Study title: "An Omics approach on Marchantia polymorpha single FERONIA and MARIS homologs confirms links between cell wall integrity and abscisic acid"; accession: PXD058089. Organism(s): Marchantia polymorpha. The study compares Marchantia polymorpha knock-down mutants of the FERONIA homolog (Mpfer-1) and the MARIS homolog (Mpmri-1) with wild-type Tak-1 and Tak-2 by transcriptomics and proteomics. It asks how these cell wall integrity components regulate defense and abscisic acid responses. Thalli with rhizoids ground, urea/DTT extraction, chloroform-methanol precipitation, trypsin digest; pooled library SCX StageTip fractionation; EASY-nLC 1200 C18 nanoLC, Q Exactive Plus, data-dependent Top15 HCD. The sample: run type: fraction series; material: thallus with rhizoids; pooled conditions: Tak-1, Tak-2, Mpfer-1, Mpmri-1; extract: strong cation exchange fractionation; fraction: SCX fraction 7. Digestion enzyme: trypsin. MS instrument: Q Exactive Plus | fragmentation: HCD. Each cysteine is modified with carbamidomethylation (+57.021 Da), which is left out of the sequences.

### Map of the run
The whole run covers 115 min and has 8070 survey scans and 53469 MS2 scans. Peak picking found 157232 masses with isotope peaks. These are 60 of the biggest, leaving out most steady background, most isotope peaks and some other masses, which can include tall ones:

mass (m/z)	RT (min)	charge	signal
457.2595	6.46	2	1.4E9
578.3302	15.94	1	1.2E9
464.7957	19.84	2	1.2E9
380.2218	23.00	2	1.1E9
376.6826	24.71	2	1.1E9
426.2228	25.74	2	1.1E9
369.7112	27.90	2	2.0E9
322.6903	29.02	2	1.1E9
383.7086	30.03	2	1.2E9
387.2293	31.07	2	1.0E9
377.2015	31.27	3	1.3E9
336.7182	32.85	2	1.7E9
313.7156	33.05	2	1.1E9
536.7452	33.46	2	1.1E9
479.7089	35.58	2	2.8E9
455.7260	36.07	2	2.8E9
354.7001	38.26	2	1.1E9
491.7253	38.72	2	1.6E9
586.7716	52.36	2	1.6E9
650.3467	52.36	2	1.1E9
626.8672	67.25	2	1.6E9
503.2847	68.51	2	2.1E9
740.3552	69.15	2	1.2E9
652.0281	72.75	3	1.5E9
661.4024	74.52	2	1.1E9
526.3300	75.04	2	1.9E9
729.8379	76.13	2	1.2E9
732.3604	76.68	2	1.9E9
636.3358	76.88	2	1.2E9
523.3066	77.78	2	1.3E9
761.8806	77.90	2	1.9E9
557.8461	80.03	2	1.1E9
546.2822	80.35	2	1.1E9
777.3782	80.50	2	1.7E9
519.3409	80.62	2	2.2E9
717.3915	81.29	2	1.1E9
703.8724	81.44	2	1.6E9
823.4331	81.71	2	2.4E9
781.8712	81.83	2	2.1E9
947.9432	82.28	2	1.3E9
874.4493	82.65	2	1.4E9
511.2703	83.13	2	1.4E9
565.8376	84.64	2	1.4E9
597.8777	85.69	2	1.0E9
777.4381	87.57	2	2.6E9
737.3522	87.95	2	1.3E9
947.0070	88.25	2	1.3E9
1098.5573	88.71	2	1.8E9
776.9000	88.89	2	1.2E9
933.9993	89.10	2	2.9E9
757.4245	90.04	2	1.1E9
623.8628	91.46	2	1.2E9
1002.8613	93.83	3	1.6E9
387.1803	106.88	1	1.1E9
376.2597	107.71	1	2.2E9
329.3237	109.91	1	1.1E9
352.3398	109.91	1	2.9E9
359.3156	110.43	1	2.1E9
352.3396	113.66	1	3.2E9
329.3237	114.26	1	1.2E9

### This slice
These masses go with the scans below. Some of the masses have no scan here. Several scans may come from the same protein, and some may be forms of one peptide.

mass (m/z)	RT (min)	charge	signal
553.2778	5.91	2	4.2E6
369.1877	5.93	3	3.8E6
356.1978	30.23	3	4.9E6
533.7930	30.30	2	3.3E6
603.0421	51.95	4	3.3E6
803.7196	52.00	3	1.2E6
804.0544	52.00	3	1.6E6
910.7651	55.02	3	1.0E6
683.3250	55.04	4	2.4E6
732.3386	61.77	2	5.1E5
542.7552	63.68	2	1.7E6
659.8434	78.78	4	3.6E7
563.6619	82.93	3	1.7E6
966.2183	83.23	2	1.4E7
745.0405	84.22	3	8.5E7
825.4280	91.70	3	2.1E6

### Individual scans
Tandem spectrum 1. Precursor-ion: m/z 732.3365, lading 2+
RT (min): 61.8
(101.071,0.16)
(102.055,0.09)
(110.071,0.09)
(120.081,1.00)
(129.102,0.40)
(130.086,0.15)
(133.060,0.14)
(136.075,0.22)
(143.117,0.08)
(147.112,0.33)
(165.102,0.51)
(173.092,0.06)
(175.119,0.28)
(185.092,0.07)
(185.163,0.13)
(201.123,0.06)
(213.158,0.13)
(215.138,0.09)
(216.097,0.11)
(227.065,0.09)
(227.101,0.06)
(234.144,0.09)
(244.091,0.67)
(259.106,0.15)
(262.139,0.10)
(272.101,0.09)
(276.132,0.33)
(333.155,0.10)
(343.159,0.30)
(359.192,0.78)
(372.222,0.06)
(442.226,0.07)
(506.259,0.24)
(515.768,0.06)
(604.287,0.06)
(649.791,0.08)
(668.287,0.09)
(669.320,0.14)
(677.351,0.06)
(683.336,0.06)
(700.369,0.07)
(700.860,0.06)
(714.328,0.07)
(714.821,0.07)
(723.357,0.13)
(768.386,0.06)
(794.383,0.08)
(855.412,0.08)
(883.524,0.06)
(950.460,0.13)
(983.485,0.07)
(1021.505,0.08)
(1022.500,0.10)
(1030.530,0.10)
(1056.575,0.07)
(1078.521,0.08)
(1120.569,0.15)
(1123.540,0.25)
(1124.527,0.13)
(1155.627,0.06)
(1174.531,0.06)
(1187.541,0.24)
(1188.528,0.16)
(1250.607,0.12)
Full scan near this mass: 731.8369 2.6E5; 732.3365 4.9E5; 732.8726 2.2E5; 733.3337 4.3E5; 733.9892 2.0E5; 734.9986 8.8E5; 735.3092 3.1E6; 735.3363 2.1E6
Peptide: FQGM[+15.9949]QSVYFPDK picked at isotope +1 (confidence 0.99)
Source protein: Uncharacterized protein (Mp_1g01130, A0AAF6AK76)
Identified fragments:
147.112	y1
262.139	y2
359.192	y3
506.259	y4
669.320	y5
768.386	y6
855.412	y7
983.485	y8
1187.541	y10
276.132	b2
333.155	b3
129.102	y1-H2O
130.086	y1-NH3
1123.540	y10-CH4SO
649.791	y11-NH3 2+
259.106	b2-NH3
101.071	imm(Q)
120.081	imm(F)
136.075	imm(Y)

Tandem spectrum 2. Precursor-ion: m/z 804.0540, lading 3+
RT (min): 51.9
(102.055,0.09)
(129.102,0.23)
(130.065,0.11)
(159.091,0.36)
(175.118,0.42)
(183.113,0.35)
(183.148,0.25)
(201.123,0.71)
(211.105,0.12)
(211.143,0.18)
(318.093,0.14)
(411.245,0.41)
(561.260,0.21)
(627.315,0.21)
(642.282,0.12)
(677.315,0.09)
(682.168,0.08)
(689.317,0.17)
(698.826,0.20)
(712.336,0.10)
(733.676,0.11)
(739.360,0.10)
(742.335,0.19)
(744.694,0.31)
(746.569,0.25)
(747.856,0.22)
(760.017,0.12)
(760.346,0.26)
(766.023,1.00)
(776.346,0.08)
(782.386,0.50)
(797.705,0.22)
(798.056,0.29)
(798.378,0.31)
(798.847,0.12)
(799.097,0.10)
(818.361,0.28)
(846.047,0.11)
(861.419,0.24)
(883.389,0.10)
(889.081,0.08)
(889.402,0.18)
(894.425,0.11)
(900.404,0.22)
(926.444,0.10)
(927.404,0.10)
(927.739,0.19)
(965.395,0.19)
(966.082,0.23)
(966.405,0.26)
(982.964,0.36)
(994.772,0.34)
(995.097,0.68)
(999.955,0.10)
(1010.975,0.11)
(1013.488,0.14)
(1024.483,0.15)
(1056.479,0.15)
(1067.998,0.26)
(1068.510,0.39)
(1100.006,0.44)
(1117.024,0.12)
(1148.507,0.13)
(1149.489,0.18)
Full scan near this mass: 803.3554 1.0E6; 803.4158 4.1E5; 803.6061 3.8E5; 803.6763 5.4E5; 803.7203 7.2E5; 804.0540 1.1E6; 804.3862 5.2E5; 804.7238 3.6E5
Peptide: LPSM[+15.9949]NEARPPTADLGTDTDHVR picked at isotope +1 (confidence 0.99)
Source protein: AB hydrolase-1 domain-containing protein (Mp_3g14960, A0AAF6B0X9)
Identified fragments:
175.118	y1
411.245	y3
627.315	y5
742.335	y6
900.404	y8
1013.488	y9
747.856	y14 2+
861.419	y16 2+
982.964	y18 2+
1056.479	y19 2+
1100.006	y20 2+
1148.507	y21 2+
766.023	y21 3+
211.143	b2
698.826	b13 2+
999.955	b19 2+
883.389	y8-NH3
642.282	y12-NH3 2+
739.360	y14-NH3 2+
1024.483	y19-CH4SO 2+
1067.998	y20-CH4SO 2+
183.148	a2
782.386	parent-CH4SO 3+
797.705	parent-H2O 3+
798.056	parent-NH3 3+
102.055	imm(E)

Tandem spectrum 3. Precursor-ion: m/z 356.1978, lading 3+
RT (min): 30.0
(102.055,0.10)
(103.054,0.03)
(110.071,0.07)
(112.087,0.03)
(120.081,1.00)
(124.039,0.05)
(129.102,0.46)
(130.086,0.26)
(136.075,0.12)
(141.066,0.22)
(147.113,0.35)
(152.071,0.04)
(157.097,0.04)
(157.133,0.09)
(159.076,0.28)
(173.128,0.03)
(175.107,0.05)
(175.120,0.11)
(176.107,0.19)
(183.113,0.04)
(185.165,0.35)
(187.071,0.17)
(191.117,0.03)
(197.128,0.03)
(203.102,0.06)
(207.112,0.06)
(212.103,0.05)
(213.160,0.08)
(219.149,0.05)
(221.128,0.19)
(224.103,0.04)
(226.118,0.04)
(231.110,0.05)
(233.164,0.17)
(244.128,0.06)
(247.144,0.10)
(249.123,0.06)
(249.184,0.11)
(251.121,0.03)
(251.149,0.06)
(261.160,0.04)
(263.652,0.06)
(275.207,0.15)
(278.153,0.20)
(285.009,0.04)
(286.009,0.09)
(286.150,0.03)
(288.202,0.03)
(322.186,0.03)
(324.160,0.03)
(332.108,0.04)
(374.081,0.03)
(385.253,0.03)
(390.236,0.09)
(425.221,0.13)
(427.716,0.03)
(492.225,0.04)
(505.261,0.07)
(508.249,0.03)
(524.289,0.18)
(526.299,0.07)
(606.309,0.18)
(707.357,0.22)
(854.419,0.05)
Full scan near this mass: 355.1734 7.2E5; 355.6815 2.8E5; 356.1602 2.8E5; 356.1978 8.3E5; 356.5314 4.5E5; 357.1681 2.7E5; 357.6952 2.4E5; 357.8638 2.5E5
Peptide: VLFTTDDKK (confidence 0.99)
Source protein: Uncharacterized protein (Mp_1g01130, A0AAF6AK76)
Identified fragments:
147.113	y1
275.207	y2
390.236	y3
505.261	y4
606.309	y5
707.357	y6
854.419	y7
427.716	y7 2+
213.160	b2
129.102	y1-H2O
130.086	y1-NH3
244.128	y4-H2O 2+
185.165	a2
175.107	internal TT-CO
203.102	internal TT
221.128	internal FT-CO
231.110	internal FT-H2O
233.164	internal LF-CO
249.123	internal FT
261.160	internal LF
332.108	internal TDD
120.081	imm(F)

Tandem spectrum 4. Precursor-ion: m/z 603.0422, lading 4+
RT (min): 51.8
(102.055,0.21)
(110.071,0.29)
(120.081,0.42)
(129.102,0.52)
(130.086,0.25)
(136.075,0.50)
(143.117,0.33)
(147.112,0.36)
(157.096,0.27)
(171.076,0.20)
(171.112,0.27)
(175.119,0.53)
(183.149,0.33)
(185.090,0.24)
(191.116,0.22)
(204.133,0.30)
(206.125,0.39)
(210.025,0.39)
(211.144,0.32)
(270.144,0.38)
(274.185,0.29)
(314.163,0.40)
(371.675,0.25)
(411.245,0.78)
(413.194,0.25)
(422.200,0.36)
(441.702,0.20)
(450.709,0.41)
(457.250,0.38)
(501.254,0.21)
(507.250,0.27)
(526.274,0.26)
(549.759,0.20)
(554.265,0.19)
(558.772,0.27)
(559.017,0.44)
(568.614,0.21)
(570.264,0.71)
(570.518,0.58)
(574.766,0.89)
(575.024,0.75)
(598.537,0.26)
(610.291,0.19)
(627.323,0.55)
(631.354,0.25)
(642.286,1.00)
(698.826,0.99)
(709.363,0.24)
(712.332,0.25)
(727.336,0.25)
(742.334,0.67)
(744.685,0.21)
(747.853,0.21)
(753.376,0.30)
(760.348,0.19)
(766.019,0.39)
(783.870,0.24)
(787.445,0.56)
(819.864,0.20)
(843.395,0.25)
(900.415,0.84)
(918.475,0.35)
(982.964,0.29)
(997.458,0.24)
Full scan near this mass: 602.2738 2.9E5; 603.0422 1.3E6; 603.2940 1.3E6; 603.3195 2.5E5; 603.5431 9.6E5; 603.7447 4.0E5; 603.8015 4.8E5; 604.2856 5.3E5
Peptide: LPSM[+15.9949]NEARPPTADLGTDTDHVR (confidence 0.99)
Source protein: AB hydrolase-1 domain-containing protein (Mp_3g14960, A0AAF6B0X9)
Identified fragments:
175.119	y1
274.185	y2
411.245	y3
206.125	y3 2+
526.274	y4
627.323	y5
314.163	y5 2+
742.334	y6
371.675	y6 2+
843.395	y7
422.200	y7 2+
900.415	y8
450.709	y8 2+
507.250	y9 2+
747.853	y14 2+
982.964	y18 2+
766.019	y21 3+
574.766	y21 4+
211.144	b2
698.826	b13 2+
783.870	b15 2+
610.291	y5-NH3
413.194	y7-H2O 2+
441.702	y8-H2O 2+
642.286	y12-NH3 2+
183.149	a2
598.537	parent-H2O 4+
143.117	internal LG-CO
157.096	internal PS-CO
171.112	internal LG
185.090	internal PS
270.144	internal PTA
102.055	imm(E)
110.071	imm(H)

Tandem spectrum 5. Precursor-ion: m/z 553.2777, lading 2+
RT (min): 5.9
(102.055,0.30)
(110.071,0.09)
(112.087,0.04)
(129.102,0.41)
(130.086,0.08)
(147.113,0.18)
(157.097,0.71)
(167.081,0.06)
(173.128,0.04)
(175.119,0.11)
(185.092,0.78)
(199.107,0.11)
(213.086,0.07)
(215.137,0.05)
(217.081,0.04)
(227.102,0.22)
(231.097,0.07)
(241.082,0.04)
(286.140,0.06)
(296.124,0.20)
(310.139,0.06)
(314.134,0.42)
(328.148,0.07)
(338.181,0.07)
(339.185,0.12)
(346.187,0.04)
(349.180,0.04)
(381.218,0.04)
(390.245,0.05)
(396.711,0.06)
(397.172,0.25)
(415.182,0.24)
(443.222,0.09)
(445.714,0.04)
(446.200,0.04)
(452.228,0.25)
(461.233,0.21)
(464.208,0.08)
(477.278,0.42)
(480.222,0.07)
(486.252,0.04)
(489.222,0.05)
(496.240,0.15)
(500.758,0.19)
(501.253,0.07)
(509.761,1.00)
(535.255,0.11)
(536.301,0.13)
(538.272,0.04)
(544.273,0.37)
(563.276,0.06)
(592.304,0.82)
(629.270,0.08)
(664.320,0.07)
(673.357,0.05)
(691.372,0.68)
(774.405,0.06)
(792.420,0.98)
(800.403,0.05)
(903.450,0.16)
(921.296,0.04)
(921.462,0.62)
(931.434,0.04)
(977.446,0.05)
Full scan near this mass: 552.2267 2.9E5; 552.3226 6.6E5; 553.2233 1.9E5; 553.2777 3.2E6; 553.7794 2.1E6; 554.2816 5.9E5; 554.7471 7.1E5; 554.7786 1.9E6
Peptide: SPETVDSSRK (confidence 0.99)
Source protein: Uncharacterized protein (Mp_1g01130, A0AAF6AK76)
Identified fragments:
147.113	y1
390.245	y3
477.278	y4
592.304	y5
691.372	y6
346.187	y6 2+
792.420	y7
396.711	y7 2+
921.462	y8
461.233	y8 2+
509.761	y9 2+
185.092	b2
314.134	b3
415.182	b4
629.270	b6
480.222	b9 2+
129.102	y1-H2O
130.086	y1-NH3
673.357	y6-H2O
774.405	y7-H2O
903.450	y8-H2O
452.228	y8-H2O 2+
500.758	y9-H2O 2+
501.253	y9-NH3 2+
167.081	b2-H2O
296.124	b3-H2O
397.172	b4-H2O
496.240	b5-H2O
157.097	a2
286.140	a3
544.273	parent-H2O 2+
199.107	internal PE-CO
213.086	internal ET-H2O
227.102	internal PE
231.097	internal ET
310.139	internal PET-H2O
328.148	internal PET
446.200	internal DSSR
102.055	imm(E)
112.087	imm(R-NH3)

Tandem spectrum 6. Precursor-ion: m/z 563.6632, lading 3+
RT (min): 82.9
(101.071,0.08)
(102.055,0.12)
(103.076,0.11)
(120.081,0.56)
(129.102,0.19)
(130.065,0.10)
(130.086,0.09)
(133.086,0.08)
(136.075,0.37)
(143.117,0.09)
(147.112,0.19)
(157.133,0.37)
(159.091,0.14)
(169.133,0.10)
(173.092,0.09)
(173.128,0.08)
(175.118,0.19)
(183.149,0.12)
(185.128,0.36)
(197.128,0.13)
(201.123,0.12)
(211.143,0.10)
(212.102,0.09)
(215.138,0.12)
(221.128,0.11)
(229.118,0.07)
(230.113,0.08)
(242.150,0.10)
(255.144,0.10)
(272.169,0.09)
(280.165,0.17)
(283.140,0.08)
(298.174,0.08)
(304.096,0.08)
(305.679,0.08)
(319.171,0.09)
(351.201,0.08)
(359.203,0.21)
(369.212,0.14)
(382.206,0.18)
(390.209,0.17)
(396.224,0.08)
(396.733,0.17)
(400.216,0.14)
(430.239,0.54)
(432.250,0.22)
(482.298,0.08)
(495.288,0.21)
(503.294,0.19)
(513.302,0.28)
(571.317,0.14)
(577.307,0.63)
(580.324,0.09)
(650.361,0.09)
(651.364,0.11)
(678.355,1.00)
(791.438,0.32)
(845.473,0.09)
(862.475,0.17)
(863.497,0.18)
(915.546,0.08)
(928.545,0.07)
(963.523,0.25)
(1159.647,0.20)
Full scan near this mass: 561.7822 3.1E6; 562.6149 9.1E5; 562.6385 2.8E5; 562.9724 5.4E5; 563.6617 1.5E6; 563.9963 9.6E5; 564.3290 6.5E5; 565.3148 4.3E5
Peptide: unidentified

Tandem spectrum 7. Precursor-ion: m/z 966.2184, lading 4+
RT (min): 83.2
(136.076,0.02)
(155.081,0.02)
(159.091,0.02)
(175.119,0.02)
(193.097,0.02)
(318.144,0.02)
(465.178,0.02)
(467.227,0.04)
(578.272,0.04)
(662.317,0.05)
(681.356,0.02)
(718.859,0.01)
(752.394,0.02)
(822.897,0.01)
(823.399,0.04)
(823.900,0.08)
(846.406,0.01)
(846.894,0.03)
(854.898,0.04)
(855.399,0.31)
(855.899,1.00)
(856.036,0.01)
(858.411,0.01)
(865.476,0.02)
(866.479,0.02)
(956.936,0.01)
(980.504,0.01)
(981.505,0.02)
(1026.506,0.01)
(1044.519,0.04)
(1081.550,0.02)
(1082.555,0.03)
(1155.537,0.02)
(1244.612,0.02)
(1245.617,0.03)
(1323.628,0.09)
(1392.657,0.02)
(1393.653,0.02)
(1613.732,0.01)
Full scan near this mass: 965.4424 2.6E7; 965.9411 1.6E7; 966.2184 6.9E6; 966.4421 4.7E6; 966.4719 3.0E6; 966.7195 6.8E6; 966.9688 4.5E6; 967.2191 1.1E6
Peptide: LTAEKDEASVPLSTYSGDLSSSWIPAPEASASDVHSR picked at isotope +1 (confidence 0.60); anything else (confidence 0.40)
Source protein: Uncharacterized protein (Mp_1g01130, A0AAF6AK76), if the peptide is right
Identified fragments:
175.119	y1
1155.537	y11
578.272	y11 2+
1323.628	y13
662.317	y13 2+
718.859	y14 2+
858.411	b8
1044.519	b10
846.406	y16-H2O 2+
846.894	y16-NH3 2+
1026.506	b10-H2O
136.076	imm(Y)
159.091	imm(W)

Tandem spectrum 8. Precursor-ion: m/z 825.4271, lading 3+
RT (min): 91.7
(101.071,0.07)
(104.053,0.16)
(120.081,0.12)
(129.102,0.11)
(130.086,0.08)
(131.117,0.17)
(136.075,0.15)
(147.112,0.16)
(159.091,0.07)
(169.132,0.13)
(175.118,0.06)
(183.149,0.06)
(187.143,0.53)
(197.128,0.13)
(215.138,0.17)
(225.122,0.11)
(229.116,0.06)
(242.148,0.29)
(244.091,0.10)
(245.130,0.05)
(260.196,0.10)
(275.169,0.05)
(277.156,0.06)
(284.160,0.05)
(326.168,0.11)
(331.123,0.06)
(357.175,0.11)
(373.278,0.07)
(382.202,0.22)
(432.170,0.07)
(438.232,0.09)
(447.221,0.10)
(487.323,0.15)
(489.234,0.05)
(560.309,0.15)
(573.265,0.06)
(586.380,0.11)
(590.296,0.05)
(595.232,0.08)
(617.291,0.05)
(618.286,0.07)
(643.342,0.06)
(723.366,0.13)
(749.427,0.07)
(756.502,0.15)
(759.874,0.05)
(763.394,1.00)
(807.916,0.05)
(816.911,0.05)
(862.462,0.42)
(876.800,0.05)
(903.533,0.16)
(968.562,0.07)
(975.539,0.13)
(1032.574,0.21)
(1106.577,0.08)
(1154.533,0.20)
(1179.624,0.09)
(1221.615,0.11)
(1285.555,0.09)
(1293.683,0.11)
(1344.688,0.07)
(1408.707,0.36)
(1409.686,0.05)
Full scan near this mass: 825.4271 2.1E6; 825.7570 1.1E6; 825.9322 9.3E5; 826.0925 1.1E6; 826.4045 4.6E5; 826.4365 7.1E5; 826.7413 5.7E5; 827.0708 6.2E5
Peptide: TIPVSYIYTSQDMIVPLDYQK (confidence 0.90)
Source protein: AB hydrolase-1 domain-containing protein (Mp_3g14960, A0AAF6B0X9)
Identified fragments:
147.112	y1
275.169	y2
438.232	y3
763.394	y6
382.202	y6 2+
862.462	y7
975.539	y8
1106.577	y9
1221.615	y10
215.138	b2
129.102	y1-H2O
130.086	y1-NH3
197.128	b2-H2O
643.342	b6-H2O
187.143	a2
229.116	internal LD
244.091	internal QD
245.130	internal MI
284.160	internal PVS
326.168	internal PLD
331.123	internal SQD
432.170	internal TSQD
447.221	internal PVSY
489.234	internal PLDY
617.291	internal PLDYQ
723.366	internal PVSYIY
101.071	imm(Q)
104.053	imm(M)
136.075	imm(Y)
Looks chimeric with: LQDNFEM[+15.9949]GLVNLLK/2 at m/z 825.43, with b2 242.148, y2 260.196, b3 357.175, y3 373.278, y4 487.323, b5 618.286, y8 903.533, y9 1032.574, y11 1293.683, y12 1408.707

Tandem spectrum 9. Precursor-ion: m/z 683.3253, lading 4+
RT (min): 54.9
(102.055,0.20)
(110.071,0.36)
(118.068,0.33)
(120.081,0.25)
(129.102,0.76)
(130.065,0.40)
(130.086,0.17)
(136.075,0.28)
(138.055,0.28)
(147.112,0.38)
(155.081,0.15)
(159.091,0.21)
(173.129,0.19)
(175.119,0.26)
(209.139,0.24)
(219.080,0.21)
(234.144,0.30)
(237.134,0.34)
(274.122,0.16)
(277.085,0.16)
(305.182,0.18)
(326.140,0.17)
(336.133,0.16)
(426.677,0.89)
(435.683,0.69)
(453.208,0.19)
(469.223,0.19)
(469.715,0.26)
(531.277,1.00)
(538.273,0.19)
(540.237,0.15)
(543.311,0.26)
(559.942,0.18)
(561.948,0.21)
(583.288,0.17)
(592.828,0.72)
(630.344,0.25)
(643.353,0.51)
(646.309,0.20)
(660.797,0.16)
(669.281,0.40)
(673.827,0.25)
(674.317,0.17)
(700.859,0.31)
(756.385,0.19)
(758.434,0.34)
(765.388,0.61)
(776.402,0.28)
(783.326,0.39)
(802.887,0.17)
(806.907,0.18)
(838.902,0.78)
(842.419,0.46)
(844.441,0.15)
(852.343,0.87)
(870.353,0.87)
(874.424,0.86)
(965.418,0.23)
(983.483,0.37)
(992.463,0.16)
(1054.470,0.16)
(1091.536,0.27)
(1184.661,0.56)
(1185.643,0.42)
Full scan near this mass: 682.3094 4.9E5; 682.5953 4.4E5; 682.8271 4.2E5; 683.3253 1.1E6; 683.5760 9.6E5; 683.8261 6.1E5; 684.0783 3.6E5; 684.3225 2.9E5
Peptide: HVSESENSLAM[+15.9949]EDTPTEVKVPEASK (confidence 0.99)
Source protein: Uncharacterized protein (Mp_1g01130, A0AAF6AK76)
Identified fragments:
147.112	y1
234.144	y2
305.182	y3
531.277	y5
630.344	y6
758.434	y7
1184.661	y11
592.828	y11 2+
643.353	y12 2+
700.859	y13 2+
765.388	y14 2+
838.902	y15 2+
874.424	y16 2+
583.288	y16 3+
237.134	b2
453.208	b4
540.237	b5
669.281	b6
783.326	b7
870.353	b8
435.683	b8 2+
1054.470	b10
129.102	y1-H2O
130.086	y1-NH3
756.385	y14-H2O 2+
806.907	y15-CH4SO 2+
842.419	y16-CH4SO 2+
326.140	b6-H2O 2+
852.343	b8-H2O
426.677	b8-H2O 2+
965.418	b9-H2O
209.139	a2
219.080	internal AM[+15.9949]
277.085	internal M[+15.9949]E
102.055	imm(E)
110.071	imm(H)

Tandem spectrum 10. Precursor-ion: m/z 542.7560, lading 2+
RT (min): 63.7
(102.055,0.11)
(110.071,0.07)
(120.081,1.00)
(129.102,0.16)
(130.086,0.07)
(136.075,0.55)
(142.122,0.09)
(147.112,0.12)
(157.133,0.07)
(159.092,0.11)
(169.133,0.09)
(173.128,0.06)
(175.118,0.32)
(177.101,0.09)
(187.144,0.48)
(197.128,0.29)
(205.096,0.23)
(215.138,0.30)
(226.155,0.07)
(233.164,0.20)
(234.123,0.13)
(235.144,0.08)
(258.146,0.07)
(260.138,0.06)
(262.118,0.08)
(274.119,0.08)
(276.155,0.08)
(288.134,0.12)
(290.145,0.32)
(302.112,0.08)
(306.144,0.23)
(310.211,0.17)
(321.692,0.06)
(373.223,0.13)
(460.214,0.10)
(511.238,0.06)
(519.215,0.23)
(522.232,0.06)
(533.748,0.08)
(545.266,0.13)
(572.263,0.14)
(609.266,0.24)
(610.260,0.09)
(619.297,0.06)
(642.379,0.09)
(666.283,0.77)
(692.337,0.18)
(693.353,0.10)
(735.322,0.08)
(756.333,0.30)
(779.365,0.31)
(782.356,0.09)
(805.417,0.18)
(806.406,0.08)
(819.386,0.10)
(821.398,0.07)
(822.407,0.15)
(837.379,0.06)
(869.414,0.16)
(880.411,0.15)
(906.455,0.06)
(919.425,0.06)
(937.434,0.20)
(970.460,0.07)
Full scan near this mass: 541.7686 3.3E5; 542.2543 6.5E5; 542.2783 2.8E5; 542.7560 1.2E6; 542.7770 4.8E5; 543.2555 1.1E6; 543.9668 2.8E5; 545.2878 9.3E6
Peptide: FGTLFNDDR (confidence 0.99)
Source protein: Costars domain-containing protein (AXG93_2818s1220, A0A176VXA0)
Identified fragments:
175.118	y1
290.145	y2
519.215	y4
666.283	y5
779.365	y6
880.411	y7
937.434	y8
205.096	b2
306.144	b3
919.425	y8-H2O
460.214	y8-H2O 2+
288.134	b3-H2O
177.101	a2
533.748	parent-H2O 2+
120.081	imm(F)

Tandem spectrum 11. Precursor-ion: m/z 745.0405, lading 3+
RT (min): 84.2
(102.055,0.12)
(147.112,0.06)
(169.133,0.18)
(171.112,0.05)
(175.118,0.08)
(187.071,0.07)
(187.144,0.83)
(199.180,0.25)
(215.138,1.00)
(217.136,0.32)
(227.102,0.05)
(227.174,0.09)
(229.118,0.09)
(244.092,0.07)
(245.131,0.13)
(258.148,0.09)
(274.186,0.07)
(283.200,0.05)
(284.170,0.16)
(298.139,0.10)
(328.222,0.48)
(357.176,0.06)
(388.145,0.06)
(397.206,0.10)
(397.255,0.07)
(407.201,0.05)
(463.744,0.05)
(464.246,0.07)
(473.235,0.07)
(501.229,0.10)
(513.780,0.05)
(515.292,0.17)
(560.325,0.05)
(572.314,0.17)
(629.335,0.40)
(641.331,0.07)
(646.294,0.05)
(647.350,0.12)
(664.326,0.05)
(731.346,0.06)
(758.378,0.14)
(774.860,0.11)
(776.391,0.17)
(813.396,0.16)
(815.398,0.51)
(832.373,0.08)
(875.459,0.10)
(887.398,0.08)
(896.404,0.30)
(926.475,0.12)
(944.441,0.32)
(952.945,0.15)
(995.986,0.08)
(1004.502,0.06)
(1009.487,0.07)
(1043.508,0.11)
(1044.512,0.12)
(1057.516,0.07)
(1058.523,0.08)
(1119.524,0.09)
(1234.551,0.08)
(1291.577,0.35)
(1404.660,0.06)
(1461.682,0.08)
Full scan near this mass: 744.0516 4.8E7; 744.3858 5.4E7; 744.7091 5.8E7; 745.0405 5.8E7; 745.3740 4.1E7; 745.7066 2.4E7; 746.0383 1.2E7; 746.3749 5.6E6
Peptide: TLLIGADSGLGDDEVESYLHK picked at isotope +1 (confidence 0.99)
Source protein: AB hydrolase-1 domain-containing protein (Mp_3g14960, A0AAF6B0X9)
Identified fragments:
147.112	y1
284.170	y2
397.255	y3
647.350	y5
776.391	y6
875.459	y7
1004.502	y8
1119.524	y9
1234.551	y10
1291.577	y11
646.294	y11 2+
1404.660	y12
1461.682	y13
731.346	y13 2+
774.860	y14 2+
832.373	y15 2+
896.404	y17 2+
952.945	y18 2+
1009.487	y19 2+
215.138	b2
328.222	b3
1043.508	b20 2+
629.335	y5-H2O
758.378	y6-H2O
887.398	y17-H2O 2+
1057.516	y20-NH3 2+
187.144	a2
171.112	internal IG
187.071	internal AD
199.180	internal LL-CO
227.174	internal LL
229.118	internal EV
244.092	internal GAD
357.176	internal IGAD
102.055	imm(E)

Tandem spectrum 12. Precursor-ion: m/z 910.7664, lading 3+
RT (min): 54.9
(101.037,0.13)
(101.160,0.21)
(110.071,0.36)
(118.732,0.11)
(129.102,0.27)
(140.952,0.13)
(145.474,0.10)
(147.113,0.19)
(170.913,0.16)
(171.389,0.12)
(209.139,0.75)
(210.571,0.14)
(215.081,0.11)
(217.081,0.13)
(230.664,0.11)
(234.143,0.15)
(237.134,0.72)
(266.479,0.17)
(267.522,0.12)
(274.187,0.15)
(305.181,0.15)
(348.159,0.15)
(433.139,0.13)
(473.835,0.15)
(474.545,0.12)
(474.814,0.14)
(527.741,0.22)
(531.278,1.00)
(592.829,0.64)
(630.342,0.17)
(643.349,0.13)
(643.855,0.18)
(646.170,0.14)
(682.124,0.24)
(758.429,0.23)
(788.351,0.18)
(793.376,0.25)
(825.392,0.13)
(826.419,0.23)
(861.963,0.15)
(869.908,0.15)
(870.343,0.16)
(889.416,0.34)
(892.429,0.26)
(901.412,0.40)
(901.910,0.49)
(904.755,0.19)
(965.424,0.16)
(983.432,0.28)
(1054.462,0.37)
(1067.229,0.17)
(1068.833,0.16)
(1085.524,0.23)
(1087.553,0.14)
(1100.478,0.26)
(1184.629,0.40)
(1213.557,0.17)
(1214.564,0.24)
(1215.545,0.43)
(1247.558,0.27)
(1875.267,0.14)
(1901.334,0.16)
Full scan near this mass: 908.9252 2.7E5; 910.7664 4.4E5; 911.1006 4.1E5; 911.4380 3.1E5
The same neutral mass as scan 9, in a different charge state and at about the same time. Recurring here: scan 9's y1, y2, y3, y5, y6, y7, y11 2+ and y12 2+.
Peptide: HVSESENSLAM[+15.9949]EDTPTEVKVPEASK (confidence 0.99)
Source protein: Uncharacterized protein (Mp_1g01130, A0AAF6AK76)
Identified fragments:
147.113	y1
234.143	y2
305.181	y3
531.278	y5
630.342	y6
758.429	y7
1184.629	y11
592.829	y11 2+
643.349	y12 2+
1247.558	y23 2+
237.134	b2
870.343	b8
983.432	b9
1054.462	b10
527.741	b10 2+
1213.557	b22 2+
129.102	y1-H2O
965.424	b9-H2O
209.139	a2
904.755	parent-H2O 3+
217.081	internal SE
110.071	imm(H)
643.855	y12 2+ M+1

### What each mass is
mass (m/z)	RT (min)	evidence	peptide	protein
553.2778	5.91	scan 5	SPETVDSSRK	Uncharacterized protein (A0AAF6AK76)
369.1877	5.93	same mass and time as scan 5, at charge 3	SPETVDSSRK	Uncharacterized protein (A0AAF6AK76)
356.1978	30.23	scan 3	VLFTTDDKK	Uncharacterized protein (A0AAF6AK76)
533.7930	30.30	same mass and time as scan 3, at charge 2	VLFTTDDKK	Uncharacterized protein (A0AAF6AK76)
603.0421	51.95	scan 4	LPSM[+15.9949]NEARPPTADLGTDTDHVR	AB hydrolase-1 domain-containing protein (A0AAF6B0X9)
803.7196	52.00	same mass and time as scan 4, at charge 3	LPSM[+15.9949]NEARPPTADLGTDTDHVR	AB hydrolase-1 domain-containing protein (A0AAF6B0X9)
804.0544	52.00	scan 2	LPSM[+15.9949]NEARPPTADLGTDTDHVR picked at isotope +1	AB hydrolase-1 domain-containing protein (A0AAF6B0X9)
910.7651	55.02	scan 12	HVSESENSLAM[+15.9949]EDTPTEVKVPEASK	Uncharacterized protein (A0AAF6AK76)
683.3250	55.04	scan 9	HVSESENSLAM[+15.9949]EDTPTEVKVPEASK	Uncharacterized protein (A0AAF6AK76)
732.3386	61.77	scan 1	FQGM[+15.9949]QSVYFPDK picked at isotope +1	Uncharacterized protein (A0AAF6AK76)
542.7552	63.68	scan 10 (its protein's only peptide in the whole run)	FGTLFNDDR	Costars domain-containing protein (A0A176VXA0) (rests on one peptide)
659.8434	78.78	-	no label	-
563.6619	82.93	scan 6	no label	-
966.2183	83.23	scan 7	LTAEKDEASVPLSTYSGDLSSSWIPAPEASASDVHSR picked at isotope +1 (uncertain)	Uncharacterized protein (A0AAF6AK76), if the peptide is right
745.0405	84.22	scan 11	TLLIGADSGLGDDEVESYLHK picked at isotope +1	AB hydrolase-1 domain-containing protein (A0AAF6B0X9)
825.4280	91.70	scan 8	TIPVSYIYTSQDMIVPLDYQK	AB hydrolase-1 domain-containing protein (A0AAF6B0X9)

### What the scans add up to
- Scans 1, 3, 5, 9 and 12: 4 peptides of Uncharacterized protein (Mp_1g01130, A0AAF6AK76). These scans cover residues 1145-1169, 1190-1198, 1296-1307 and 1363-1372 of its 1532 residues. Scan 7 may belong here too.
- Scans 2, 4, 8 and 11: 3 peptides of AB hydrolase-1 domain-containing protein (Mp_3g14960, A0AAF6B0X9). These scans cover residues 40-61, 156-176 and 196-216 of its 257 residues.